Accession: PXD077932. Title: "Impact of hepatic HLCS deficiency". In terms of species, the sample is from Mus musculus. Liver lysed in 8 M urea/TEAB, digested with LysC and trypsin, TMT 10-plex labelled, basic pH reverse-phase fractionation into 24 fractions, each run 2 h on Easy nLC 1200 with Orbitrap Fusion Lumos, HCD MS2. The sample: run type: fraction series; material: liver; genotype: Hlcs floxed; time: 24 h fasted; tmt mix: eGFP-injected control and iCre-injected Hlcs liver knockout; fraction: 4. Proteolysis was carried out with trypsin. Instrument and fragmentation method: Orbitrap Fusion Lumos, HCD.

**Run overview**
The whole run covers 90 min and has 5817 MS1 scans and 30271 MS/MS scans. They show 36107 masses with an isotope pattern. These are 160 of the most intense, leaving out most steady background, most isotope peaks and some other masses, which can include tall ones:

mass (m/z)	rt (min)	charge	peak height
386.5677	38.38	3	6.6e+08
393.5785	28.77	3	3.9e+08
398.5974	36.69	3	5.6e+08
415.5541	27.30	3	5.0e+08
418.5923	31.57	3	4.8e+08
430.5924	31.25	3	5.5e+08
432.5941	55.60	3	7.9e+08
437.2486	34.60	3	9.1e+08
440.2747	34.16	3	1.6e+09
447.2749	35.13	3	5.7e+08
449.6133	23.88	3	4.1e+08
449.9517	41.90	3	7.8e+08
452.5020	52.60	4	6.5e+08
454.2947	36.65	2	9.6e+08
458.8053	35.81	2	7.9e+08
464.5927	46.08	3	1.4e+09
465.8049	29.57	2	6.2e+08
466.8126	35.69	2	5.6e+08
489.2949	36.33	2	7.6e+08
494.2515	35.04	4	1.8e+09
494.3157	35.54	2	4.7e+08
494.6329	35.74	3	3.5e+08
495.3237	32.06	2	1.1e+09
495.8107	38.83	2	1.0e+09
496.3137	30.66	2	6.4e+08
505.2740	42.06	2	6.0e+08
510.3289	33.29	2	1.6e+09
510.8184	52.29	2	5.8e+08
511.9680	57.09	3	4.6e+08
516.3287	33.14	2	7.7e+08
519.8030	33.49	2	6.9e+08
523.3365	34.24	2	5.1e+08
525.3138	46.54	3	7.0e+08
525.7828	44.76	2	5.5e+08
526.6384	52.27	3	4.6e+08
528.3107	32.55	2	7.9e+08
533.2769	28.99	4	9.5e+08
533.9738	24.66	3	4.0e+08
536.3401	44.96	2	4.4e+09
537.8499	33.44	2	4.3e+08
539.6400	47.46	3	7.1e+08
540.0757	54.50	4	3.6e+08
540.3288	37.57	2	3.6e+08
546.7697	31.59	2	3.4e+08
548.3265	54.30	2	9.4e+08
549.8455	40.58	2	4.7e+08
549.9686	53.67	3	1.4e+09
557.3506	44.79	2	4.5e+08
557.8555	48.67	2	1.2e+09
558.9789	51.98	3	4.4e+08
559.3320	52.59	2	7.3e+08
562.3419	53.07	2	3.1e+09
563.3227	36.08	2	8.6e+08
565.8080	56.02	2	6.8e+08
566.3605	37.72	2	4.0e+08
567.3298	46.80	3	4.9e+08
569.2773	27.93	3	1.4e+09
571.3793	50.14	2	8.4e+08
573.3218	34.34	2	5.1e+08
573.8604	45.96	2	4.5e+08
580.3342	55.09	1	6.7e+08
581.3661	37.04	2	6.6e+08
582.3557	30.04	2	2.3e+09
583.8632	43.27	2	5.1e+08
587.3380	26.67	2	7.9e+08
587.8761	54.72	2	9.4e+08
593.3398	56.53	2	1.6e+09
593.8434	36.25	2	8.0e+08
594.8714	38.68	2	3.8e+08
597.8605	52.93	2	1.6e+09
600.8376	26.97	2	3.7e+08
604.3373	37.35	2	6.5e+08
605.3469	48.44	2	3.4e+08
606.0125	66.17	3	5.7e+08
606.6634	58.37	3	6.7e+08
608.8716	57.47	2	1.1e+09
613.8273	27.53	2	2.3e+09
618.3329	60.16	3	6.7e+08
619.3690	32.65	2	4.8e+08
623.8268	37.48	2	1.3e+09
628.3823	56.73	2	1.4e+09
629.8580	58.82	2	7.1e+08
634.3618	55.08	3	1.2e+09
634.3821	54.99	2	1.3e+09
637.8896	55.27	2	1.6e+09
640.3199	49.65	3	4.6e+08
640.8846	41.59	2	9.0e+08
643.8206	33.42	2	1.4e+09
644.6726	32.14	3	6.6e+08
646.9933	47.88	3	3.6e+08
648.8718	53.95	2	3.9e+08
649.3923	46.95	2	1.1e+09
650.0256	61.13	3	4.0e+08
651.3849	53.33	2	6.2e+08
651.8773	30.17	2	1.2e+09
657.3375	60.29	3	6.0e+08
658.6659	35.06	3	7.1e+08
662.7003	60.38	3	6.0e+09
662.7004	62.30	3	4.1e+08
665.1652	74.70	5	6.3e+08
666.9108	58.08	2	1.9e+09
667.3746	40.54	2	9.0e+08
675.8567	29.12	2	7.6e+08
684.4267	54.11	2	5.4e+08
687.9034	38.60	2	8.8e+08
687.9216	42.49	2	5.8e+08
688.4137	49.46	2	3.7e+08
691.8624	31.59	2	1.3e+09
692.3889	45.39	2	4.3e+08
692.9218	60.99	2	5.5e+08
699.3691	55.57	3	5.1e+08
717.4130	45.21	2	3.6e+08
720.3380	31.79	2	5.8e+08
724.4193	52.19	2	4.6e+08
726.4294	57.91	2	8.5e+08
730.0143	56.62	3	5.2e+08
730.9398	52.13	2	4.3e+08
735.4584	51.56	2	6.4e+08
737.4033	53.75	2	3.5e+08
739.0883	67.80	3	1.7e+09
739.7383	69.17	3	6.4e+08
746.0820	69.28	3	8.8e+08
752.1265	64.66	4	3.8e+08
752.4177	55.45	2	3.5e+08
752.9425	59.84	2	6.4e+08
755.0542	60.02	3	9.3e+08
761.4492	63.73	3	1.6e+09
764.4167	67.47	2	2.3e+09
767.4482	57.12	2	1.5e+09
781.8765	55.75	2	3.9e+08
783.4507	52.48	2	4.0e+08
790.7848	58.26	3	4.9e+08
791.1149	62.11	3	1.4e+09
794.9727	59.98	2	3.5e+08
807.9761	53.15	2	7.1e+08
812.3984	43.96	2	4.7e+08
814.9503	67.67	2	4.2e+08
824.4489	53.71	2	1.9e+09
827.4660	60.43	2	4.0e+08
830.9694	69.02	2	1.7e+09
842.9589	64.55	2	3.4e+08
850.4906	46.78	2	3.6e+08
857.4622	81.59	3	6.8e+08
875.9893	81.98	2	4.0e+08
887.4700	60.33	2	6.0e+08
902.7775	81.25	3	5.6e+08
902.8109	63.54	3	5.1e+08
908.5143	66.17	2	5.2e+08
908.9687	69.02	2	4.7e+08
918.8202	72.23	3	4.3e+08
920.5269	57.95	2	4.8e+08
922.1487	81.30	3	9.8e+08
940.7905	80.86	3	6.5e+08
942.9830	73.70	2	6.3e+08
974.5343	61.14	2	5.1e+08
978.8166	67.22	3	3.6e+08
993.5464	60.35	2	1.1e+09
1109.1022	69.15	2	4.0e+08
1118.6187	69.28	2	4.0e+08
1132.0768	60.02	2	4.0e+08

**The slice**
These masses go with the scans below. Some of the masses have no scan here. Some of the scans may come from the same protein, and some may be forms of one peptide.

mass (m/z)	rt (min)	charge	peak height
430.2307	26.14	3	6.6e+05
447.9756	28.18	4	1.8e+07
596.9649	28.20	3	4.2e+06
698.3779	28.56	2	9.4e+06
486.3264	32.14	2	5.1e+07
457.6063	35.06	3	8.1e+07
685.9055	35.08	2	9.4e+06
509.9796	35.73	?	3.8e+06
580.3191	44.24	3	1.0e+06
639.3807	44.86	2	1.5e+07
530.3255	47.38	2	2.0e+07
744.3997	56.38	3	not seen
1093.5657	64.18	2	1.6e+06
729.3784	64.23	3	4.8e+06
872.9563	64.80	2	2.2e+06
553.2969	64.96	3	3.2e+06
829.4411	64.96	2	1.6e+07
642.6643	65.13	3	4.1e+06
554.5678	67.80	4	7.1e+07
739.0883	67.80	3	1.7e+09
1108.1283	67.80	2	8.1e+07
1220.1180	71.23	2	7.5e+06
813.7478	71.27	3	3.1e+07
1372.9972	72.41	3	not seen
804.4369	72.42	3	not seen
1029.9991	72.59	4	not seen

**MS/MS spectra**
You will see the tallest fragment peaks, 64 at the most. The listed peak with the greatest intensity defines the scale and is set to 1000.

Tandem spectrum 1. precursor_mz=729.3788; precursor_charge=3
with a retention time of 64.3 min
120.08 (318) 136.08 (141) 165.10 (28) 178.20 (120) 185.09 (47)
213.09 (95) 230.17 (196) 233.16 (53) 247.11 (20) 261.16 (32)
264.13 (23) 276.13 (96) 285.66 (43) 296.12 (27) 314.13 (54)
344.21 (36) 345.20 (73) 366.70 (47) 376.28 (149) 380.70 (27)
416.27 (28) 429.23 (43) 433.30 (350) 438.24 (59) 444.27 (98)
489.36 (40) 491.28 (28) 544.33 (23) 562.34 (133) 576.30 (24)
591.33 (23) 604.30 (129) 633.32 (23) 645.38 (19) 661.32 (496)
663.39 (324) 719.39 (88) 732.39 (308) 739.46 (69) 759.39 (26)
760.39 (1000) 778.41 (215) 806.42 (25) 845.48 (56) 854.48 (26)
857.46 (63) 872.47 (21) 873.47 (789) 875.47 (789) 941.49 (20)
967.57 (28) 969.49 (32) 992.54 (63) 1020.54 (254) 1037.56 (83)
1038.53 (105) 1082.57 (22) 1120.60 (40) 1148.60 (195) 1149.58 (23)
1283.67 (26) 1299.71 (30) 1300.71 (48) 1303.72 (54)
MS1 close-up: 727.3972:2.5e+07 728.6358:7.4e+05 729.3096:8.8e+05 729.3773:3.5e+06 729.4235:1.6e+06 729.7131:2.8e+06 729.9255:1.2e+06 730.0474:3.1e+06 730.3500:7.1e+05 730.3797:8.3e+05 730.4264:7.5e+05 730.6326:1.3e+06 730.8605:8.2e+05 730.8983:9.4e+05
Annotated peaks: y1 = 376.28; y2 = 433.30; y3 = 562.34; y4 = 663.39; y5 = 778.41; y6 = 875.47; y6^2 = 438.24; y7 = 1038.53; b1 = 345.20; b2 = 444.27; b3 = 604.30; b4 = 661.32; b5 = 760.39; b6 = 873.47; b7 = 1020.54; b8 = 1148.60; y3-H2O = 544.33; y4-H2O = 645.38; y6-H2O = 857.46; y6-H2O^2 = 429.23; a2 = 416.27; a3 = 576.30; a4 = 633.32; a5 = 732.39; a6 = 845.48; a7 = 992.54; a8 = 1120.60; int. PD-CO = 185.09; int. PD = 213.09; int. LF-CO = 233.16; int. LF = 261.16; int. FQ = 276.13; int. PDT-H2O = 296.12; int. PDT = 314.13; imm. F = 120.08; imm. Y = 136.08; tag ion = 230.17
Candidate peptides:
* [TMT6plex]-DVC[Carbamidomethyl]GVLFQYPDTEGK[TMT6plex] (0.99)
Likely co-fragmented peptide: [TMT6plex]-NFLDSYIK[TMT6plex] (2+), giving y2 = 489.36; b2 = 491.28; b4 = 719.39; y4 = 739.46; b5 = 806.42; y5 = 854.48; y6 = 967.57; b6 = 969.49; b7 = 1082.57

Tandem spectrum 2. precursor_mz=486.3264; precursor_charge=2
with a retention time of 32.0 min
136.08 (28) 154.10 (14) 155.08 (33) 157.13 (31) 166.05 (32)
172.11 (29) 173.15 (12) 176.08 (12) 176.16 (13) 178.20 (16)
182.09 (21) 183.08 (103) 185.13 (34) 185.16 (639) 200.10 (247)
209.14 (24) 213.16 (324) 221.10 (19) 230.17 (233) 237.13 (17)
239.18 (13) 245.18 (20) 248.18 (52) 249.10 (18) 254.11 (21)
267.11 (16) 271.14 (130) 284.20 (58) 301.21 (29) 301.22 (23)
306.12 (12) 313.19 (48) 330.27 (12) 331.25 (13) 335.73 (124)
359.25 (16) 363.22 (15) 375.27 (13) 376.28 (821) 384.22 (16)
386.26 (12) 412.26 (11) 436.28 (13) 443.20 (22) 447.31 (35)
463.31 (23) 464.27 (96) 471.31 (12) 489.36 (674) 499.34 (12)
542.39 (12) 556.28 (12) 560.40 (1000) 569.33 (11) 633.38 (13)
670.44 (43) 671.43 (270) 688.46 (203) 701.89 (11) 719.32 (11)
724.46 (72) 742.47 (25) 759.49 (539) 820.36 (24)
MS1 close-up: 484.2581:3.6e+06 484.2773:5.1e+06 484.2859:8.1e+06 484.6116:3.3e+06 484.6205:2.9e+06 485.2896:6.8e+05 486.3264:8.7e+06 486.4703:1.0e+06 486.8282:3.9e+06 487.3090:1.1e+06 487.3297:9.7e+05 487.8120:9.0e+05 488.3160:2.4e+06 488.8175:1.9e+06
Annotated peaks: none
Candidate peptides: unknown

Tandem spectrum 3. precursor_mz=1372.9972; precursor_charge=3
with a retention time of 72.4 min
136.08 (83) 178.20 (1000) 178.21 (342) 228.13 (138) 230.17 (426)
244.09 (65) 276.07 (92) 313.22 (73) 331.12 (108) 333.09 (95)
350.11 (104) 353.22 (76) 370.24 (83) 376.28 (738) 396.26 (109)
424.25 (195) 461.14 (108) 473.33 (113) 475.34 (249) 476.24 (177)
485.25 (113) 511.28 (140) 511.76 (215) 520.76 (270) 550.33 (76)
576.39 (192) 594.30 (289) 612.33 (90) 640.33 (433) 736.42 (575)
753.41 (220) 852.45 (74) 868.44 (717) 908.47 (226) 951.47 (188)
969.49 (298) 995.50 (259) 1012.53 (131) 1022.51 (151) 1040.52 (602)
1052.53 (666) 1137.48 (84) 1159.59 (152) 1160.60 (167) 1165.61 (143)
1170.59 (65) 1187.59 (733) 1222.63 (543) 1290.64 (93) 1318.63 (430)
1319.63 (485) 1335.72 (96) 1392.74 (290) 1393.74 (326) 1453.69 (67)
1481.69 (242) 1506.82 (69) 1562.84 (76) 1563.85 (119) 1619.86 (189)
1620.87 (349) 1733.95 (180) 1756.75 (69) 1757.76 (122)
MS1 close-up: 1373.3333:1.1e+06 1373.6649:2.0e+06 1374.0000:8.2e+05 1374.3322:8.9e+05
Annotated peaks: y1 = 376.28; y2 = 475.34; y3 = 576.39; y4 = 736.42; y6 = 908.47; y7 = 995.50; y8 = 1052.53; y9 = 1165.61; y10 = 1222.63; y11 = 1335.72; y12 = 1392.74; y14 = 1562.84; y15 = 1619.86; b2 = 424.25; b3 = 511.28; b4 = 640.33; b5 = 753.41; b6 = 868.44; b7 = 969.49; b7^2 = 485.25; b8 = 1040.52; b8^2 = 520.76; b9 = 1187.59; b9^2 = 594.30; b10 = 1318.63; b11 = 1481.69; b13 = 1756.75; b7-H2O = 951.47; b7-H2O^2 = 476.24; b8-H2O = 1022.51; b8-H2O^2 = 511.76; a2 = 396.26; a4 = 612.33; a8 = 1012.53; a9 = 1159.59; a10 = 1290.64; int. NI = 228.13; int. EN = 244.09; int. C[Carbamidomethyl]D = 276.07; int. SEN = 331.12; int. C[Carbamidomethyl]DG = 333.09; int. C[Carbamidomethyl]DGQ = 461.14; imm. Y = 136.08; tag ion = 230.17; a9 iso1 = 1160.60; b10 iso1 = 1319.63; y12 iso1 = 1393.74; y14 iso1 = 1563.85; y15 iso1 = 1620.87; b13 iso1 = 1757.76
Candidate peptides:
* [TMT6plex]-GHSELDTAFMYC[Carbamidomethyl]DGQSENILGGLGLGLGSGDC[Carbamidomethyl]TVK[TMT6plex] (0.99)

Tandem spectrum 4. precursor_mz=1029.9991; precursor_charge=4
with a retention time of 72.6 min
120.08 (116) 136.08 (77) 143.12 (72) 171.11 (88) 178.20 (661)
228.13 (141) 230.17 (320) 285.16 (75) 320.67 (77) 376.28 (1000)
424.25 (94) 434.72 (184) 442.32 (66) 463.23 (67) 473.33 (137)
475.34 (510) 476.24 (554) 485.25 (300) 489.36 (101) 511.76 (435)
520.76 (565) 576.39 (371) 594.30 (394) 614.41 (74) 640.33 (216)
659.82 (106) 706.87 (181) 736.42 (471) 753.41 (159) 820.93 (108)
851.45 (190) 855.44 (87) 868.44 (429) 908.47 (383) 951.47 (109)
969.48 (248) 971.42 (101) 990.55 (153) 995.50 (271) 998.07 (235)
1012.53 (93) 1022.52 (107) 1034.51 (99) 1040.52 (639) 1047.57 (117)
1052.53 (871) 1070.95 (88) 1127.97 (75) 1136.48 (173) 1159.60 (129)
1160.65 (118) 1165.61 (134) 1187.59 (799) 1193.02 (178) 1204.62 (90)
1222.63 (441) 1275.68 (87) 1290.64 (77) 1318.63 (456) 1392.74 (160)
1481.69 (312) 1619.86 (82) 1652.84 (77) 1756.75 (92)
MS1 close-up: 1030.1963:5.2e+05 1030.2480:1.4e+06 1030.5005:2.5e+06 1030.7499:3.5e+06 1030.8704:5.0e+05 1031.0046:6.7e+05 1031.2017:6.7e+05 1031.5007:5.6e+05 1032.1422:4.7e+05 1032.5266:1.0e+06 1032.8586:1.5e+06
The same neutral mass as scan 3, at another charge and at about the same time. Recurring here: scan 3's y4, y6, y7, y8, y9, y10, y12 and y15.
Annotated peaks: y1 = 376.28; y2 = 475.34; y3 = 576.39; y4 = 736.42; y5 = 851.45; y6 = 908.47; y7 = 995.50; y8 = 1052.53; y9 = 1165.61; y10 = 1222.63; y12 = 1392.74; y15 = 1619.86; b2 = 424.25; b4 = 640.33; b4^2 = 320.67; b5 = 753.41; b6 = 868.44; b6^2 = 434.72; b7 = 969.48; b7^2 = 485.25; b8 = 1040.52; b8^2 = 520.76; b9 = 1187.59; b9^2 = 594.30; b10 = 1318.63; b10^2 = 659.82; b11 = 1481.69; b13 = 1756.75; b15^2 = 971.42; b18^2 = 1136.48; b19^2 = 1193.02; y8-H2O = 1034.51; y10-H2O = 1204.62; b7-H2O = 951.47; b7-H2O^2 = 476.24; b8-H2O = 1022.52; b8-H2O^2 = 511.76; b17-NH3^2 = 1070.95; b18-NH3^2 = 1127.97; a8 = 1012.53; a9 = 1159.60; a10 = 1290.64; int. LG-CO = 143.12; int. LG = 171.11; int. NI = 228.13; int. GGLG = 285.16; imm. F = 120.08; imm. Y = 136.08; tag ion = 230.17
Candidate peptides:
* [TMT6plex]-GHSELDTAFMYC[Carbamidomethyl]DGQSENILGGLGLGLGSGDC[Carbamidomethyl]TVK[TMT6plex] (0.99)

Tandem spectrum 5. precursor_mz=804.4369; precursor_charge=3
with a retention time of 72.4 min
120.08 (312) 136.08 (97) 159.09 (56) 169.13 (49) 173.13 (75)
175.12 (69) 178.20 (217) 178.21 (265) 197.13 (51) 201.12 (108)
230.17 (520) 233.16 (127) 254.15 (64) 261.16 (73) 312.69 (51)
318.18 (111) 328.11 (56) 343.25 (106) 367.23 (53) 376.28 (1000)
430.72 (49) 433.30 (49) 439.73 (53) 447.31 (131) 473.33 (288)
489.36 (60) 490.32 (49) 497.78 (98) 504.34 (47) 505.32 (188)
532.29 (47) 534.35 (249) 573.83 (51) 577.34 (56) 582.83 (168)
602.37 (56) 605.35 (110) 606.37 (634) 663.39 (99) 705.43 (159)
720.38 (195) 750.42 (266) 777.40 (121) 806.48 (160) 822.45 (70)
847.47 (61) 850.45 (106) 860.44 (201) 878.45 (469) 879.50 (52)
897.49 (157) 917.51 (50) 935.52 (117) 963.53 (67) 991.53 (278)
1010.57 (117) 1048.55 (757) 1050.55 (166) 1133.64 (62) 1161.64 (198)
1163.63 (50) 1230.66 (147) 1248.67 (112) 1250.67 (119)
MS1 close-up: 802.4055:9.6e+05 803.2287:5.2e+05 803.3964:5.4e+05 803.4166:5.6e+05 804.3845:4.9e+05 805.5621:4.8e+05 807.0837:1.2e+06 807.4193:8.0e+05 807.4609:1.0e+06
Annotated peaks: y1 = 376.28; y2 = 505.32; y3 = 606.37; y4 = 705.43; y5 = 806.48; y6 = 935.52; y7 = 1050.55; y8 = 1163.63; y9 = 1250.67; b1 = 343.25; b2 = 490.32; b3 = 605.35; b4 = 720.38; b5 = 777.40; b6 = 878.45; b7 = 991.53; b8 = 1048.55; b9 = 1161.64; b10 = 1248.67; y6-H2O = 917.51; b6-H2O = 860.44; b10-H2O = 1230.66; a6 = 850.45; a7 = 963.53; a9 = 1133.64; int. IS-CO = 173.13; int. IS = 201.12; imm. F = 120.08; tag ion = 230.17
Candidate peptides:
* [TMT6plex]-LFDDGTLGISLDETVTEK[TMT6plex] (0.99)

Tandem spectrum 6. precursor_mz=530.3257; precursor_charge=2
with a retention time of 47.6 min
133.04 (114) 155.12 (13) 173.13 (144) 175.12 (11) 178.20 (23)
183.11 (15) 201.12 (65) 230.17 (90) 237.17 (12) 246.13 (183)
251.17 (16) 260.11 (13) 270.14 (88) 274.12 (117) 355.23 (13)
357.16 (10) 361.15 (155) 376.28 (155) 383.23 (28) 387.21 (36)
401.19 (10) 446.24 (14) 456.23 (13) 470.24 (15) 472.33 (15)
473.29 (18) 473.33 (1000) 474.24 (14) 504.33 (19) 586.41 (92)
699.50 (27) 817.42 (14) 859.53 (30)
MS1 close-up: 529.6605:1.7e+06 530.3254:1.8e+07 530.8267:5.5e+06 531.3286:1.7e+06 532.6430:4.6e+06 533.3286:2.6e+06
Annotated peaks: y1 = 376.28; y2 = 473.33; y3 = 586.41; y4 = 699.50; y5 = 859.53; b2 = 201.12; b3 = 361.15; b4 = 474.24; b2-H2O = 183.11; b4-H2O = 456.23; a2 = 173.13; a4 = 446.24; int. C[Carbamidomethyl]L-CO = 246.13; int. VC[Carbamidomethyl] = 260.11; int. C[Carbamidomethyl]L = 274.12; int. C[Carbamidomethyl]LI = 387.21; imm. C(cam) = 133.04; tag ion = 230.17
Candidate peptides:
* TVC[Carbamidomethyl]LIPK[TMT6plex] (0.99)

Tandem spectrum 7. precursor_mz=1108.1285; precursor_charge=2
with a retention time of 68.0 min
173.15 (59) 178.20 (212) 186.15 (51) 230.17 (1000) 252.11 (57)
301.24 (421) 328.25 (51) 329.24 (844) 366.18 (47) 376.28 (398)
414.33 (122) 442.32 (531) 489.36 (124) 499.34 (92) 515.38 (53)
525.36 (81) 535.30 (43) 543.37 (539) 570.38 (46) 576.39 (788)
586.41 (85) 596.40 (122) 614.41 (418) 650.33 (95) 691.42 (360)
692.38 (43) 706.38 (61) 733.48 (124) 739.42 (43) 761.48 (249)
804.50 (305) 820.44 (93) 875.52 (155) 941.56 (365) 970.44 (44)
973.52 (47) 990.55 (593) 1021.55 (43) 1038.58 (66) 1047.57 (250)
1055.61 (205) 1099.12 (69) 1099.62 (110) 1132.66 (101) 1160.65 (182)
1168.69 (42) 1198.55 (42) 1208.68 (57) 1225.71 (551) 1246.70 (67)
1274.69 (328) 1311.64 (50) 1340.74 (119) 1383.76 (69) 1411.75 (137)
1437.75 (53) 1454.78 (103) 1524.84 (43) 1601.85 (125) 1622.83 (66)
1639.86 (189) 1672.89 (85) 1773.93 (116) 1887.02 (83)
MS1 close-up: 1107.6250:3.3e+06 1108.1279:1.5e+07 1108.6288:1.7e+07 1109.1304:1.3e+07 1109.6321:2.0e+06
Annotated peaks: y1 = 376.28; y2 = 489.36; y3 = 576.39; y4 = 691.42; y5 = 804.50; y6 = 941.56; y7 = 1055.61; y8 = 1168.69; y9 = 1225.71; y10 = 1340.74; y11 = 1454.78; y12 = 1601.85; y13 = 1672.89; y14 = 1773.93; y15 = 1887.02; b1 = 329.24; b2 = 442.32; b3 = 543.37; b4 = 614.41; b5 = 761.48; b6 = 875.52; b7 = 990.55; b8 = 1047.57; b9 = 1160.65; b10 = 1274.69; b11 = 1411.75; b11^2 = 706.38; b12 = 1524.84; b13 = 1639.86; b13^2 = 820.44; y7-NH3 = 1038.58; y9-NH3 = 1208.68; y11-NH3 = 1437.75; b3-H2O = 525.36; b4-H2O = 596.40; b7-NH3 = 973.52; b13-NH3 = 1622.83; a1 = 301.24; a2 = 414.33; a3 = 515.38; a4 = 586.41; a5 = 733.48; a9 = 1132.66; a10 = 1246.70; a11 = 1383.76; precursor-H2O^2 = 1099.12; precursor-NH3^2 = 1099.62; int. NH = 252.11; int. HLD = 366.18; tag ion = 230.17
Candidate peptides:
* [TMT6plex]-VITAFNDGLNHLDSLK[TMT6plex] (0.99)

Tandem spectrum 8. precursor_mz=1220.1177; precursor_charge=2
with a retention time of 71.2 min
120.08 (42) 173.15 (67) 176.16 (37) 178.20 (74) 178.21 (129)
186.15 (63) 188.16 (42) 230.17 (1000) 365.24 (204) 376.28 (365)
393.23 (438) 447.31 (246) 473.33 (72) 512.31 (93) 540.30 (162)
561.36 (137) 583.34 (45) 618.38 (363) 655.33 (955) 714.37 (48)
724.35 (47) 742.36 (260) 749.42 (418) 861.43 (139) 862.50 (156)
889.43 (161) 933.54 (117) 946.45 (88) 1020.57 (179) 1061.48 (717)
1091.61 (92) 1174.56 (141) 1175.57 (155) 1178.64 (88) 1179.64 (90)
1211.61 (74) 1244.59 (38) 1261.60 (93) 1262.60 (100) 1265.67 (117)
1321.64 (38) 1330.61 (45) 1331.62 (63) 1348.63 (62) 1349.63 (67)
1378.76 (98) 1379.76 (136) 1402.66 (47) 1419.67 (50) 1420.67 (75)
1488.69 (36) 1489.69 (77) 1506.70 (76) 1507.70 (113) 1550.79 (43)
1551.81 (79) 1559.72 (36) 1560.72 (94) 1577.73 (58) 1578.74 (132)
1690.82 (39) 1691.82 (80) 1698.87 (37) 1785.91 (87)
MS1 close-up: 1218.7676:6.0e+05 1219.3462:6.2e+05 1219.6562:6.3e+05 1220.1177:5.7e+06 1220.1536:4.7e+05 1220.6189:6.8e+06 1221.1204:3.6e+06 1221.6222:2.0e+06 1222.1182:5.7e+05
Annotated peaks: y1 = 376.28; y2 = 447.31; y3 = 561.36; y4 = 618.38; y5 = 749.42; y6 = 862.50; y7 = 933.54; y8 = 1020.57; y9 = 1091.61; y10 = 1178.64; y11 = 1265.67; y12 = 1378.76; b1 = 393.23; b2 = 540.30; b3 = 655.33; b4 = 742.36; b5 = 889.43; b6 = 946.45; b7 = 1061.48; b8 = 1174.56; b9 = 1261.60; b10 = 1348.63; b11 = 1419.67; b12 = 1506.70; b13 = 1577.73; b14 = 1690.82; b4-H2O = 724.35; b10-H2O = 1330.61; b12-H2O = 1488.69; b13-H2O = 1559.72; a1 = 365.24; a2 = 512.31; a4 = 714.37; a5 = 861.43; precursor-NH3^2 = 1211.61; imm. F = 120.08; tag ion = 230.17; b8 iso1 = 1175.57; y10 iso1 = 1179.64; b9 iso1 = 1262.60; b10-H2O iso1 = 1331.62; b10 iso1 = 1349.63; y12 iso1 = 1379.76; b11 iso1 = 1420.67; b12 iso1 = 1507.70; b14 iso1 = 1691.82
Candidate peptides:
* [TMT6plex]-YFDSFGDLSSASAIMGNAK[TMT6plex] (0.99)

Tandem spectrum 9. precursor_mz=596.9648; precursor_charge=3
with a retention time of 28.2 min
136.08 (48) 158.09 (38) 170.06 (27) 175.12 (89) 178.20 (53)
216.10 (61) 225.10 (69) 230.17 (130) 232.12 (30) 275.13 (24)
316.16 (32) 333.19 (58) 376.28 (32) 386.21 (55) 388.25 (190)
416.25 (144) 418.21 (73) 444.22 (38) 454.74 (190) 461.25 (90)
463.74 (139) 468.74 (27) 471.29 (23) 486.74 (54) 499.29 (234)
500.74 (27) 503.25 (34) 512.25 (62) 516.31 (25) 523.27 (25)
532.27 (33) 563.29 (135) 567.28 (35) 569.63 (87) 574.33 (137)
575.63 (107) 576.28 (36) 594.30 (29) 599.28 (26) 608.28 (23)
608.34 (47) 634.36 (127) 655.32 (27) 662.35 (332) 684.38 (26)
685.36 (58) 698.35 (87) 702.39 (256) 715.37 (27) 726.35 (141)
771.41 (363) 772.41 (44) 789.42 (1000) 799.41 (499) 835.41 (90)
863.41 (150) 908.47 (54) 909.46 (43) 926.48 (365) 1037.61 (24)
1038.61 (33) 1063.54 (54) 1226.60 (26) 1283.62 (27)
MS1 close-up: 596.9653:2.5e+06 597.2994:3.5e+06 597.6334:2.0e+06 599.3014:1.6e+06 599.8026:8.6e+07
Annotated peaks: y1 = 175.12; y3 = 333.19; y4 = 461.25; y5 = 574.33; y6 = 702.39; y7 = 789.42; y8 = 926.48; y8^2 = 463.74; y9 = 1063.54; y9^2 = 532.27; y10 = 1226.60; b1 = 416.25; b2 = 563.29; b3 = 726.35; b4 = 863.41; b5^2 = 500.74; b7^2 = 608.28; y1-NH3 = 158.09; y3-NH3 = 316.16; y4-NH3 = 444.22; y6-H2O = 684.38; y6-NH3 = 685.36; y7-H2O = 771.41; y7-H2O^2 = 386.21; y8-H2O = 908.47; y8-NH3 = 909.46; y8-H2O^2 = 454.74; y9-H2O^2 = 523.27; b2-CH4SO = 499.29; b3-CH4SO = 662.35; b4-CH4SO = 799.41; b7-H2O^2 = 599.28; a1 = 388.25; a3 = 698.35; a4 = 835.41; precursor-CH4SO^3 = 575.63; int. SQ = 216.10; int. HS = 225.10; int. HH = 275.13; imm. Y = 136.08; tag ion = 230.17
Candidate peptides:
* [TMT6plex]-WM[Oxidation]YHHSQLQGTR (0.99)

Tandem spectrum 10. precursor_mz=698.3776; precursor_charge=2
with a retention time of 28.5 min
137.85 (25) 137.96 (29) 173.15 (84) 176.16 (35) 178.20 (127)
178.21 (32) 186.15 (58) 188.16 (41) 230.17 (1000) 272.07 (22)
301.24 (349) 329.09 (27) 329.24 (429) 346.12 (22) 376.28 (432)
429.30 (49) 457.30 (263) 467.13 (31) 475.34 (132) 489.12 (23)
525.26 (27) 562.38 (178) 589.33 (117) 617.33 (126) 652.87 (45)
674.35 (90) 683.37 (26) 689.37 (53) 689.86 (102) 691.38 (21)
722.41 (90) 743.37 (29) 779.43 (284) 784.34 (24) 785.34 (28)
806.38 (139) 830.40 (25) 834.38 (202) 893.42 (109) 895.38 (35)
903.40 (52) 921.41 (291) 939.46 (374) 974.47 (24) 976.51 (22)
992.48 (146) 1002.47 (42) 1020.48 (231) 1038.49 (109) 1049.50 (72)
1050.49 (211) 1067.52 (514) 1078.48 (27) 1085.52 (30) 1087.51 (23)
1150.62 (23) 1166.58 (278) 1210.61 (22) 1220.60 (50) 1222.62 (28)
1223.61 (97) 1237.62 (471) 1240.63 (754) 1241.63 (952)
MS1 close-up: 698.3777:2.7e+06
Annotated peaks: y1 = 376.28; y2 = 475.34; y3 = 562.38; y4 = 722.41; y5 = 779.43; y6 = 939.46; y7 = 1067.52; b1 = 329.24; b2 = 457.30; b3 = 617.33; b4 = 674.35; b5 = 834.38; b6 = 921.41; b7 = 1020.48; y7-H2O = 1049.50; y7-NH3 = 1050.49; y7-H2O^2 = 525.26; b6-H2O = 903.40; b7-H2O = 1002.47; a1 = 301.24; a2 = 429.30; a3 = 589.33; a5 = 806.38; a6 = 893.42; a7 = 992.48; precursor-H2O^2 = 689.37; precursor-NH3^2 = 689.86; int. QC[Carbamidomethyl]G = 346.12; tag ion = 230.17
Candidate peptides:
* [TMT6plex]-VQC[Carbamidomethyl]GC[Carbamidomethyl]SVK[TMT6plex] (0.99)

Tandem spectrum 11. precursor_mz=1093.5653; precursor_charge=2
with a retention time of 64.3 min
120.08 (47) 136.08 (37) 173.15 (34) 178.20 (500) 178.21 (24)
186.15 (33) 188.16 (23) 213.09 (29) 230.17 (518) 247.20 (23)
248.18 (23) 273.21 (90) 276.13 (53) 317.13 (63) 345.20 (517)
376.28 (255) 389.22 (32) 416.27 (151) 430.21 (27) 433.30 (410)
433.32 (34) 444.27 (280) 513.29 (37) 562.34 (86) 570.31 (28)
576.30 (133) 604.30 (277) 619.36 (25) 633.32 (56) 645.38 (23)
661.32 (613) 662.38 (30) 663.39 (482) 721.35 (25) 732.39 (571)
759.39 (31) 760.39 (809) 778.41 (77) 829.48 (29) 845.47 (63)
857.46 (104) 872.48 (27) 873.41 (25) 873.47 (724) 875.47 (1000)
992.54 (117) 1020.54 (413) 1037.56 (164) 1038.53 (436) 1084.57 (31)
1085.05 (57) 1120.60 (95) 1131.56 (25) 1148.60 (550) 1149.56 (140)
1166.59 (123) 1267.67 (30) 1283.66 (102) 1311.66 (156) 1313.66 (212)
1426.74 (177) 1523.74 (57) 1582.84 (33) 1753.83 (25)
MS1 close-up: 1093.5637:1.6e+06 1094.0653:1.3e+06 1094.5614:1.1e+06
The same neutral mass as scan 1, in a different charge state and at about the same time. Recurring here: that scan's b8, y1, y2, y3, y4, y5, y6 and y7.
Annotated peaks: y1 = 376.28; y2 = 433.30; y3 = 562.34; y4 = 663.39; y5 = 778.41; y6 = 875.47; y7 = 1038.53; y8 = 1166.59; y9 = 1313.66; y10 = 1426.74; y12 = 1582.84; b1 = 345.20; b2 = 444.27; b3 = 604.30; b4 = 661.32; b5 = 760.39; b6 = 873.47; b7 = 1020.54; b8 = 1148.60; b9 = 1311.66; b11 = 1523.74; b13 = 1753.83; y4-H2O = 645.38; y6-H2O = 857.46; y8-NH3 = 1149.56; b8-NH3 = 1131.56; a2 = 416.27; a3 = 576.30; a4 = 633.32; a5 = 732.39; a6 = 845.47; a7 = 992.54; a8 = 1120.60; a9 = 1283.66; precursor-H2O^2 = 1084.57; precursor-NH3^2 = 1085.05; int. PD = 213.09; int. FQ = 276.13; int. VC[Carbamidomethyl]G = 317.13; int. LFQ = 389.22; int. C[Carbamidomethyl]GVL = 430.21; imm. F = 120.08; imm. Y = 136.08; tag ion = 230.17
Candidate peptides:
* [TMT6plex]-DVC[Carbamidomethyl]GVLFQYPDTEGK[TMT6plex] (0.99)

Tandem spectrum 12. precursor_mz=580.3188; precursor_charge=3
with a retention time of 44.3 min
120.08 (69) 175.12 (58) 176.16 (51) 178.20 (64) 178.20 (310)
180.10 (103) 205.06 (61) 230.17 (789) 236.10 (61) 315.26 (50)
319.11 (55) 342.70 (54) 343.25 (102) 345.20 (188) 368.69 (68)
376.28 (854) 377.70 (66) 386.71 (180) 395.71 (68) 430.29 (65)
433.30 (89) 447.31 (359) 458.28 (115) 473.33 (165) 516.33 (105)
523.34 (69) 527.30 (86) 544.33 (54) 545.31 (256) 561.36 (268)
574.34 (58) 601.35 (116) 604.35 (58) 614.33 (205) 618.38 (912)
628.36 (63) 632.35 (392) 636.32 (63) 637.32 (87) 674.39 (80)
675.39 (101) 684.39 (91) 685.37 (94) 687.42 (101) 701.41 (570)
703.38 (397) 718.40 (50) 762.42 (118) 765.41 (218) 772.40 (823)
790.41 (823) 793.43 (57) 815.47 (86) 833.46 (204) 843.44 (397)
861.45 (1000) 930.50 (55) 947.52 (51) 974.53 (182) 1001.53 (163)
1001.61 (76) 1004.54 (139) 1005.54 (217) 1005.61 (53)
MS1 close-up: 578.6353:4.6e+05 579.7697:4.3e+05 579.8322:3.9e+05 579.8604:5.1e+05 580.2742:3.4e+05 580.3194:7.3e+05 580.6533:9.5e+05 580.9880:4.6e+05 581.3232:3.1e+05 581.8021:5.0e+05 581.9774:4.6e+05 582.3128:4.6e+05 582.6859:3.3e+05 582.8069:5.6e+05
Relative to scan 8, this peptide measures about 700.29 Da lighter. Shared peaks include that scan's y1, y2, y3 and y4.
Annotated peaks: y1 = 376.28; y2 = 447.31; y3 = 561.36; y4 = 618.38; y5 = 765.41; b1 = 345.20; b2 = 458.28; b3 = 545.31; b4 = 632.35; b5 = 703.38; b6 = 790.41; b7 = 861.45; b8 = 974.53; y3-NH3 = 544.33; y4-NH3 = 601.35; y5-CH4SO = 701.41; b3-H2O = 527.30; b4-H2O = 614.33; b5-H2O = 685.37; b6-H2O = 772.40; b7-H2O = 843.44; a2 = 430.29; a4 = 604.35; a5 = 675.39; a6 = 762.42; a7 = 833.46; int. M[Oxidation]G = 205.06; int. M[Oxidation]GN = 319.11; tag ion = 230.17
Candidate peptides:
* [TMT6plex]-DLSSASAIM[Oxidation]GNAK[TMT6plex] (0.99)

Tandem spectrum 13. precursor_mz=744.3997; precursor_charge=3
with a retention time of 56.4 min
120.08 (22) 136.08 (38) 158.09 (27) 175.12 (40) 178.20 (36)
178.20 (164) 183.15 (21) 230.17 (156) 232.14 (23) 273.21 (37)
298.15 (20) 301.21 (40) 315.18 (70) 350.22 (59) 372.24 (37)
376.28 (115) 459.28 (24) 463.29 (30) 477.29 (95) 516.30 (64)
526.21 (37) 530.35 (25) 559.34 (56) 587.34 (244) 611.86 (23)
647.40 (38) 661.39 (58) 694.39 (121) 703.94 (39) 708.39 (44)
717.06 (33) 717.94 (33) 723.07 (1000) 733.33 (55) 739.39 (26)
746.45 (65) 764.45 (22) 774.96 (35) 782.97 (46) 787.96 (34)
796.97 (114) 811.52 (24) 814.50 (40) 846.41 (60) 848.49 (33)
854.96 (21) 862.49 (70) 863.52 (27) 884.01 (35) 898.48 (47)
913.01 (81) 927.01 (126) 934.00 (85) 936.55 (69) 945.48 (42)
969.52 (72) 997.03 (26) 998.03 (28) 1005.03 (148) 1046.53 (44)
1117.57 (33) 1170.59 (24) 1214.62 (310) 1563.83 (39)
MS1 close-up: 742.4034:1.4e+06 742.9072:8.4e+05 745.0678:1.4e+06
Annotated peaks: y1 = 175.12; y2 = 232.14; b1 = 301.21; b2 = 372.24; b3 = 459.28; b4 = 516.30; b5 = 587.34; b8^2 = 477.29; b11^2 = 611.86; b12^2 = 661.39; b13^2 = 717.94; b14^2 = 746.45; b15^2 = 796.97; b16^2 = 862.49; b17^2 = 927.01; y1-NH3 = 158.09; y3-CH4SO = 315.18; y7-CH4SO = 733.33; y8-CH4SO = 846.41; y9-CH4SO = 945.48; y10-CH4SO = 1046.53; y11-CH4SO = 1117.57; y12-CH4SO = 1214.62; b8-NH3 = 936.55; b15-H2O^2 = 787.96; a1 = 273.21; a5 = 559.34; precursor-CH4SO^3 = 723.07; tag ion = 230.17
Candidate peptides:
* [TMT6plex]-AASGAPLRPATVLGTMEM[Oxidation]GR (0.95)

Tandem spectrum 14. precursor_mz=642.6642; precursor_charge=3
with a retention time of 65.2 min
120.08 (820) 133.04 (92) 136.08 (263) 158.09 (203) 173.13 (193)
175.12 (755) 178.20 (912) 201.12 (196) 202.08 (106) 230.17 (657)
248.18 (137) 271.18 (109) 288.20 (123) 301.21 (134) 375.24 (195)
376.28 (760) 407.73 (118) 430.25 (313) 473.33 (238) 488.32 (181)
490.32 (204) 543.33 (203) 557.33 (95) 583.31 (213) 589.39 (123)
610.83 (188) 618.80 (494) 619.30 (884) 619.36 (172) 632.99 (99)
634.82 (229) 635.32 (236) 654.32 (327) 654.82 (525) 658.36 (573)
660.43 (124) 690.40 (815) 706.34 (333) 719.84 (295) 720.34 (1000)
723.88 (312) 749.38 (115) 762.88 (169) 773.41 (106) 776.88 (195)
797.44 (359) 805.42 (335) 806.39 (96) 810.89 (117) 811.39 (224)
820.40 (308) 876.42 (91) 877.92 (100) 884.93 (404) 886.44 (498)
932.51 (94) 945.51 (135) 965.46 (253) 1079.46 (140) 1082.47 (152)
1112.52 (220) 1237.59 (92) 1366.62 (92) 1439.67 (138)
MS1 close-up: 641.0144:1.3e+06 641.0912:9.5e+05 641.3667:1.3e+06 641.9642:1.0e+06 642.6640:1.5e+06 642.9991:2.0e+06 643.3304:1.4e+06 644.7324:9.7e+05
Annotated peaks: y1 = 175.12; y2 = 288.20; y3 = 375.24; y4 = 488.32; y5 = 619.36; y6 = 690.40; y7 = 805.42; y8 = 965.46; y9 = 1112.52; y10^2 = 634.82; b1 = 301.21; b2 = 430.25; b3 = 543.33; b4 = 658.36; b5^2 = 407.73; b8^2 = 618.80; b9^2 = 654.32; b10^2 = 719.84; y1-NH3 = 158.09; y2-NH3 = 271.18; y11-NH3 = 1366.62; b5-NH3 = 797.44; b12-H2O^2 = 810.89; b12-NH3^2 = 811.39; int. IS-CO = 173.13; int. IS = 201.12; imm. F = 120.08; imm. C(cam) = 133.04; tag ion = 230.17; y10^2 iso1 = 635.32; b9^2 iso1 = 654.82
Candidate peptides:
* [TMT6plex]-AELDRFC[Carbamidomethyl]DAMISIR (0.99)

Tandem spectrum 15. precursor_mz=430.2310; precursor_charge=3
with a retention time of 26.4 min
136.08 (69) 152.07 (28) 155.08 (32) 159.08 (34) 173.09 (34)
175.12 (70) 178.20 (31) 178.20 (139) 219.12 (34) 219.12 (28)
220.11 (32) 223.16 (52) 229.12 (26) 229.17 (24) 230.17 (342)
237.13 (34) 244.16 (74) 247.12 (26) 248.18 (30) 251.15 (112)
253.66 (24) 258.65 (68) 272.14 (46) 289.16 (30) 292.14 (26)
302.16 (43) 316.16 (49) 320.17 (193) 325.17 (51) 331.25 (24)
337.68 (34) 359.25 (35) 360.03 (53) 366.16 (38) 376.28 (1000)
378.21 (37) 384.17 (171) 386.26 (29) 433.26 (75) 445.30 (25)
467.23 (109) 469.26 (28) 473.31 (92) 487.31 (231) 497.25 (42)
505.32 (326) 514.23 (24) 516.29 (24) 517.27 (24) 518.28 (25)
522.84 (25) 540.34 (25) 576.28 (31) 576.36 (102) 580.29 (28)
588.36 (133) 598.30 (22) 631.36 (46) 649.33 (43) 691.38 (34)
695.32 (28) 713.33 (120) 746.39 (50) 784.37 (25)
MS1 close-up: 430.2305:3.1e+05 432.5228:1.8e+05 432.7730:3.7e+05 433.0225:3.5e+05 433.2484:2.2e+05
Annotated peaks: y1 = 376.28; y2 = 505.32; y3 = 576.36; y4 = 691.38; b3 = 384.17; b4 = 497.25; b5 = 598.30; b6 = 713.33; b7 = 784.37; y1-NH3 = 359.25; y2-H2O = 487.31; y2-H2O^2 = 244.16; y4-NH3^2 = 337.68; b3-CH4SO = 320.17; b3-H2O = 366.16; b4-CH4SO = 433.26; b5-H2O = 580.29; b6-CH4SO = 649.33; b6-H2O = 695.32; a2 = 219.12; a4 = 469.26; int. HL-CO = 223.16; int. VH = 237.13; int. HL = 251.15; int. HLTD = 467.23; tag ion = 230.17
Candidate peptides:
* M[Oxidation]VHLTDAEK[TMT6plex] (0.95)

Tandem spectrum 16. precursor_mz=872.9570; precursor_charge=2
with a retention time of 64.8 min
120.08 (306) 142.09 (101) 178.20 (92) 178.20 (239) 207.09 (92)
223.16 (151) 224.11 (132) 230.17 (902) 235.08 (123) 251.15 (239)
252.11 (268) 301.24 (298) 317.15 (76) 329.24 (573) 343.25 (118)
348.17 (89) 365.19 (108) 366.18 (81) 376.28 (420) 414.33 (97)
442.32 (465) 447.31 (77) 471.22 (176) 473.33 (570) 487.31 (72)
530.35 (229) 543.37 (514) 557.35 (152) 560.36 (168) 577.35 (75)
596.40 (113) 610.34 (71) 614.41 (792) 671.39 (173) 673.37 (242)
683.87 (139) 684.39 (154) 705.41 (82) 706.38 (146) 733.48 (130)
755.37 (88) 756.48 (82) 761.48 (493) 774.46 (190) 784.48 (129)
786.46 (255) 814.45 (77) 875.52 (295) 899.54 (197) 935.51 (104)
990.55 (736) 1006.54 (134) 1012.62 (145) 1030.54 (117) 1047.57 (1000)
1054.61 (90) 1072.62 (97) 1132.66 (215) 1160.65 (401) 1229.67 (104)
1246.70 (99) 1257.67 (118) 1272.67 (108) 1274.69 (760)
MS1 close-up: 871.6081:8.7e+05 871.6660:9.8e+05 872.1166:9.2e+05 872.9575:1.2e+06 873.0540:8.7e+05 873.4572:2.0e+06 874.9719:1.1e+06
Relative to scan 7, this peptide measures about 470.34 Da lighter. The peaks in common include that scan's b4, b5, b6, b7, b8, b9, b10 and b11^2. Shifted by that mass: scan 7's y6 to 471.22 (y4 here), y9 to 755.37 (y7 here).
Annotated peaks: y4 = 471.22; y7 = 755.37; b1 = 329.24; b2 = 442.32; b3 = 543.37; b4 = 614.41; b5 = 761.48; b6 = 875.52; b7 = 990.55; b8 = 1047.57; b9 = 1160.65; b10 = 1274.69; b11^2 = 706.38; b4-H2O = 596.40; b8-NH3 = 1030.54; b10-NH3 = 1257.67; a1 = 301.24; a2 = 414.33; a5 = 733.48; a9 = 1132.66; a10 = 1246.70; int. HL-CO = 223.16; int. NH-CO = 224.11; int. HL = 251.15; int. NH = 252.11; int. LNH = 365.19; int. HLD = 366.18; imm. F = 120.08; tag ion = 230.17
Candidate peptides:
* [TMT6plex]-VITAFNDGLNHLDS (0.99)

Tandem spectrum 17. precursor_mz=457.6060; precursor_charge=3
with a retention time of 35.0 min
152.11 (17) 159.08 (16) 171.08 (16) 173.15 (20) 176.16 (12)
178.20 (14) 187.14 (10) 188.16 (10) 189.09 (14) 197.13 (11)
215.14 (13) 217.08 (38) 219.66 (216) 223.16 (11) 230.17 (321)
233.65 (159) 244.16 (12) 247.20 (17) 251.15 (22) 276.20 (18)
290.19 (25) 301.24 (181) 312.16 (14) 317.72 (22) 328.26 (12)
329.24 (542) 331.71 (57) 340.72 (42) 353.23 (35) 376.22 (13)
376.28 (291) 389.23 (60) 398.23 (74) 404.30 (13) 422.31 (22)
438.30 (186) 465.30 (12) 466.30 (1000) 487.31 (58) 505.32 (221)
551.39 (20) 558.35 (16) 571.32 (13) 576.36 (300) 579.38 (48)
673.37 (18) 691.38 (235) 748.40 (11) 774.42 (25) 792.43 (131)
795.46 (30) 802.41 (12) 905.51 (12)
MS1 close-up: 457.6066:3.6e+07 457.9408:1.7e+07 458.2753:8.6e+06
Relative to scan 15, the neutral mass is about 82.12 Da heavier. Shared peaks include that scan's y1, y2, y3 and y4. Shifted by that mass: scan 15's b3 to 466.30 (b2 here), b4 to 579.38 (b3 here), b6 to 795.46 (b5 here).
Annotated peaks: y1 = 376.28; y2 = 505.32; y3 = 576.36; y4 = 691.38; y5 = 792.43; y6 = 905.51; b1 = 329.24; b2 = 466.30; b2^2 = 233.65; b3 = 579.38; b3^2 = 290.19; b4^2 = 340.72; b5 = 795.46; b5^2 = 398.23; y2-H2O = 487.31; y2-H2O^2 = 244.16; y3-H2O = 558.35; y4-H2O = 673.37; y5-H2O = 774.42; b4-H2O^2 = 331.71; b5-H2O^2 = 389.23; a1 = 301.24; a2 = 438.30; a3 = 551.39; int. LT-CO = 187.14; int. TD-CO = 189.09; int. LT-H2O = 197.13; int. LT = 215.14; int. TD = 217.08; int. HL-CO = 223.16; int. HL = 251.15; tag ion = 230.17
Candidate peptides:
* [TMT6plex]-VHLTDAEK[TMT6plex] (0.99)

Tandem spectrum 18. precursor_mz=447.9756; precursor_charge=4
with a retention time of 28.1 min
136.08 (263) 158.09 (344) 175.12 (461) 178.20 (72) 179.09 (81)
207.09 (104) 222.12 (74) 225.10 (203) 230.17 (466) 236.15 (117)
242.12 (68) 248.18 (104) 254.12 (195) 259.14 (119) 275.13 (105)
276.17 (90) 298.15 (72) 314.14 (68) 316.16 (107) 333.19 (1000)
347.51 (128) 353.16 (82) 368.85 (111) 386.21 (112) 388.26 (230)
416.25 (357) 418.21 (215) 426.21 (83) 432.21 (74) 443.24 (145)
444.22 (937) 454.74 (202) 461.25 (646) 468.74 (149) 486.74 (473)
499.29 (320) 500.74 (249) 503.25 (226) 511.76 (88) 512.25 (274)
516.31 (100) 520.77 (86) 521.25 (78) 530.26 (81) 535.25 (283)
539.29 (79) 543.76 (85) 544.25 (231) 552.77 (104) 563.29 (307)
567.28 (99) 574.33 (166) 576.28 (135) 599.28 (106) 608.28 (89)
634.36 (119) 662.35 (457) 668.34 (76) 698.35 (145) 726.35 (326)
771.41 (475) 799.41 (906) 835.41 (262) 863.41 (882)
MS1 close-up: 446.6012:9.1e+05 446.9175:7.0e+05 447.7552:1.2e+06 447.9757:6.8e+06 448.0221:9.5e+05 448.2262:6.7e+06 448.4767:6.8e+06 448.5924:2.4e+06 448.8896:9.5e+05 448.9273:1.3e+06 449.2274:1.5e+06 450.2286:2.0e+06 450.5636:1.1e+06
The same neutral mass as scan 9, in a different charge state and at about the same time. Shared peaks include scan 9's b3, b4, b5^2, b7^2, y1, y3, y4 and y5.
Annotated peaks: y1 = 175.12; y2 = 276.17; y3 = 333.19; y4 = 461.25; y5 = 574.33; b1 = 416.25; b2 = 563.29; b3 = 726.35; b4 = 863.41; b4^2 = 432.21; b5^2 = 500.74; b6^2 = 544.25; b7^2 = 608.28; y1-NH3 = 158.09; y2-NH3 = 259.14; y3-NH3 = 316.16; y4-H2O = 443.24; y4-NH3 = 444.22; y4-H2O^2 = 222.12; y7-H2O = 771.41; y7-H2O^2 = 386.21; y8-H2O^2 = 454.74; b2-CH4SO = 499.29; b3-CH4SO = 662.35; b4-CH4SO = 799.41; b6-H2O^2 = 535.25; b7-H2O^2 = 599.28; a1 = 388.26; a3 = 698.35; a4 = 835.41; int. HS-H2O = 207.09; int. HS = 225.10; int. HH = 275.13; int. HSQ = 353.16; imm. Y = 136.08; tag ion = 230.17
Candidate peptides:
* [TMT6plex]-WM[Oxidation]YHHSQLQGTR (0.99)

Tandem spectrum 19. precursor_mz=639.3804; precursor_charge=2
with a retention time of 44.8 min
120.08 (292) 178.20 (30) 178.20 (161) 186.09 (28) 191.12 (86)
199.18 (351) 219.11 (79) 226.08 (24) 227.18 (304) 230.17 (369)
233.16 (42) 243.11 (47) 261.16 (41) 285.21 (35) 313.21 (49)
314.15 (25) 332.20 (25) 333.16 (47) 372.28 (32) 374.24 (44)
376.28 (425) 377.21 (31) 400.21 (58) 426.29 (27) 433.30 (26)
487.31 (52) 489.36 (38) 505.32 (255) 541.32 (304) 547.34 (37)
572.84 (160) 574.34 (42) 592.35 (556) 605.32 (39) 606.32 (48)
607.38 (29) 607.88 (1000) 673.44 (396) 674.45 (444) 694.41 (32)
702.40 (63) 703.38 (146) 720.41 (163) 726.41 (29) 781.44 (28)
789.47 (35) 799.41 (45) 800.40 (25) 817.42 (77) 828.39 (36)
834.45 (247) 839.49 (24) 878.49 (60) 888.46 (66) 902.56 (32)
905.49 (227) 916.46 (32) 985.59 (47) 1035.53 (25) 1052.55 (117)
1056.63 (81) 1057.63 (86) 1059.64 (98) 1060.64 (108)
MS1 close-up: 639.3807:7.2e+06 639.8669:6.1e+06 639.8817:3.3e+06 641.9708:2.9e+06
Annotated peaks: y1 = 376.28; y2 = 489.36; y4 = 673.44; b1 = 377.21; b3 = 605.32; b2-CH4SO = 426.29; b3-CH4SO = 541.32; precursor-CH4SO^2 = 607.38; tag ion = 230.17
Candidate peptides:
* [TMT6plex]-M[Oxidation]LDPSIK[TMT6plex] (0.65)
* [TMT6plex]-VTQQSEK[TMT6plex] (0.10)
The evidence is split between these peptides.

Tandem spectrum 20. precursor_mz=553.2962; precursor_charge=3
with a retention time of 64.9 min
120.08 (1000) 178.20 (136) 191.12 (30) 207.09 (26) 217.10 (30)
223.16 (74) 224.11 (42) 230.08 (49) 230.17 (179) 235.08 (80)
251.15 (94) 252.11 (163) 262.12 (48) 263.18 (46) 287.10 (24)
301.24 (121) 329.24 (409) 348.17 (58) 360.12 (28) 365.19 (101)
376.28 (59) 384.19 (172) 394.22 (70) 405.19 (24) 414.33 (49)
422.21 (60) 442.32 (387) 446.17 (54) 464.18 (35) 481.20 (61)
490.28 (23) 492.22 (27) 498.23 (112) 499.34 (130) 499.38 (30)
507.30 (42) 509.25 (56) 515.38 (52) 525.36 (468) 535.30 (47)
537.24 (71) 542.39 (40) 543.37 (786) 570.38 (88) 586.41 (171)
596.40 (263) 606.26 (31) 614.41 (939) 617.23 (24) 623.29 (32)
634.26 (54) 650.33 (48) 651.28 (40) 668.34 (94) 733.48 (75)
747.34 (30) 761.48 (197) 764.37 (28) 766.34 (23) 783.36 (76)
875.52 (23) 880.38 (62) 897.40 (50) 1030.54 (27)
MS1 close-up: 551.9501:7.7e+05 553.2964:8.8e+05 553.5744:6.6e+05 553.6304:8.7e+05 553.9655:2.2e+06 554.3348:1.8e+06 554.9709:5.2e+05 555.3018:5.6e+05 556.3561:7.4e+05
Relative to scan 16, this peptide measures about 87.03 Da lighter. Shared peaks include scan 16's b1, b2, b3, b4, b5 and b6. Shifted by that mass: that scan's y4 to 384.19 (y3 here), y7 to 668.34 (y6 here).
Annotated peaks: y3 = 384.19; y4 = 498.23; y6 = 668.34; y7 = 783.36; y8 = 897.40; b1 = 329.24; b2 = 442.32; b3 = 543.37; b4 = 614.41; b5 = 761.48; b6 = 875.52; y4-NH3 = 481.20; y6-H2O = 650.33; y7-NH3 = 766.34; y8-NH3 = 880.38; b3-H2O = 525.36; b4-H2O = 596.40; b8-NH3 = 1030.54; a1 = 301.24; a2 = 414.33; a3 = 515.38; a4 = 586.41; a5 = 733.48; int. HL-CO = 223.16; int. NH-CO = 224.11; int. ND = 230.08; int. HL = 251.15; int. NH = 252.11; int. FN = 262.12; int. NDG = 287.10; int. LNH = 365.19; int. GLNH = 422.21; imm. F = 120.08; tag ion = 230.17
Candidate peptides:
* [TMT6plex]-VITAFNDGLNHLD (0.99)

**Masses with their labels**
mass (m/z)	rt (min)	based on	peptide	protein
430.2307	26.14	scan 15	M[Oxidation]VHLTDAEK[TMT6plex]	Hbb-b1 (or a close relative)
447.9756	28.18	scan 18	[TMT6plex]-WM[Oxidation]YHHSQLQGTR	Akr7a2
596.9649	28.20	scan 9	[TMT6plex]-WM[Oxidation]YHHSQLQGTR	Akr7a2
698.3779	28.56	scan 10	[TMT6plex]-VQC[Carbamidomethyl]GC[Carbamidomethyl]SVK[TMT6plex]	Gldc
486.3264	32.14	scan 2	no label	-
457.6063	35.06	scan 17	[TMT6plex]-VHLTDAEK[TMT6plex]	Hbb-b1 (or a close relative)
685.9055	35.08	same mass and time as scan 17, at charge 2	[TMT6plex]-VHLTDAEK[TMT6plex]	Hbb-b1 (or a close relative)
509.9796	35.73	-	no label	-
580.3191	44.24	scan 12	[TMT6plex]-DLSSASAIM[Oxidation]GNAK[TMT6plex]	Hbb-b1 (or a close relative)
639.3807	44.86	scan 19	[TMT6plex]-M[Oxidation]LDPSIK[TMT6plex] (uncertain)	Mat2b, if the peptide is right
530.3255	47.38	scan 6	TVC[Carbamidomethyl]LIPK[TMT6plex]	Gldc
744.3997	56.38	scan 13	[TMT6plex]-AASGAPLRPATVLGTMEM[Oxidation]GR	Akr7a2
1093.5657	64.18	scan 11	[TMT6plex]-DVC[Carbamidomethyl]GVLFQYPDTEGK[TMT6plex]	Gldc
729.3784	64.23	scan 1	[TMT6plex]-DVC[Carbamidomethyl]GVLFQYPDTEGK[TMT6plex]	Gldc
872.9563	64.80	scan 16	[TMT6plex]-VITAFNDGLNHLDS	Hbb-b1 (or a close relative)
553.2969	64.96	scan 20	[TMT6plex]-VITAFNDGLNHLD	Hbb-b1 (or a close relative)
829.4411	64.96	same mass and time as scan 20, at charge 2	[TMT6plex]-VITAFNDGLNHLD	Hbb-b1 (or a close relative)
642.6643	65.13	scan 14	[TMT6plex]-AELDRFC[Carbamidomethyl]DAMISIR	Gldc
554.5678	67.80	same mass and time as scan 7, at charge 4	[TMT6plex]-VITAFNDGLNHLDSLK[TMT6plex]	Hbb-b1 (or a close relative)
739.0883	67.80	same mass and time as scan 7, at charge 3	[TMT6plex]-VITAFNDGLNHLDSLK[TMT6plex]	Hbb-b1 (or a close relative)
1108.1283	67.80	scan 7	[TMT6plex]-VITAFNDGLNHLDSLK[TMT6plex]	Hbb-b1 (or a close relative)
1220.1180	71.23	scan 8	[TMT6plex]-YFDSFGDLSSASAIMGNAK[TMT6plex]	Hbb-b1 (or a close relative)
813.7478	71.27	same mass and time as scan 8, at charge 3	[TMT6plex]-YFDSFGDLSSASAIMGNAK[TMT6plex]	Hbb-b1 (or a close relative)
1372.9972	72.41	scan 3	[TMT6plex]-GHSELDTAFMYC[Carbamidomethyl]DGQSENILGGLGLGLGSGDC[Carbamidomethyl]TVK[TMT6plex]	Akr7a2
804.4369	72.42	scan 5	[TMT6plex]-LFDDGTLGISLDETVTEK[TMT6plex]	Gldc
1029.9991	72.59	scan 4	[TMT6plex]-GHSELDTAFMYC[Carbamidomethyl]DGQSENILGGLGLGLGSGDC[Carbamidomethyl]TVK[TMT6plex]	Akr7a2

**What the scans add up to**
- Scans 1, 5, 6, 10, 11 and 14: 5 peptides of Glycine dehydrogenase (decarboxylating), mitochondrial (Gldc, Q91W43). These scans cover residues 263-277, 445-452, 467-484, 647-653 and 919-932 of its 1025 residues.
- Scans 3, 4, 9, 13 and 18: 3 peptides of Aflatoxin B1 aldehyde reductase member 2 (Akr7a2, Q8CG76). These scans cover residues 38-57, 75-109 and 306-317 of its 367 residues.
- Scans 7, 8, 12, 15, 16, 17 and 20: 7 peptides of Hemoglobin subunit beta-1 (Hbb-b1, P02088). These scans cover residues 1-9, 42-60 and 68-83 of its 147 residues. 2 of the peptides could also come from a close relative.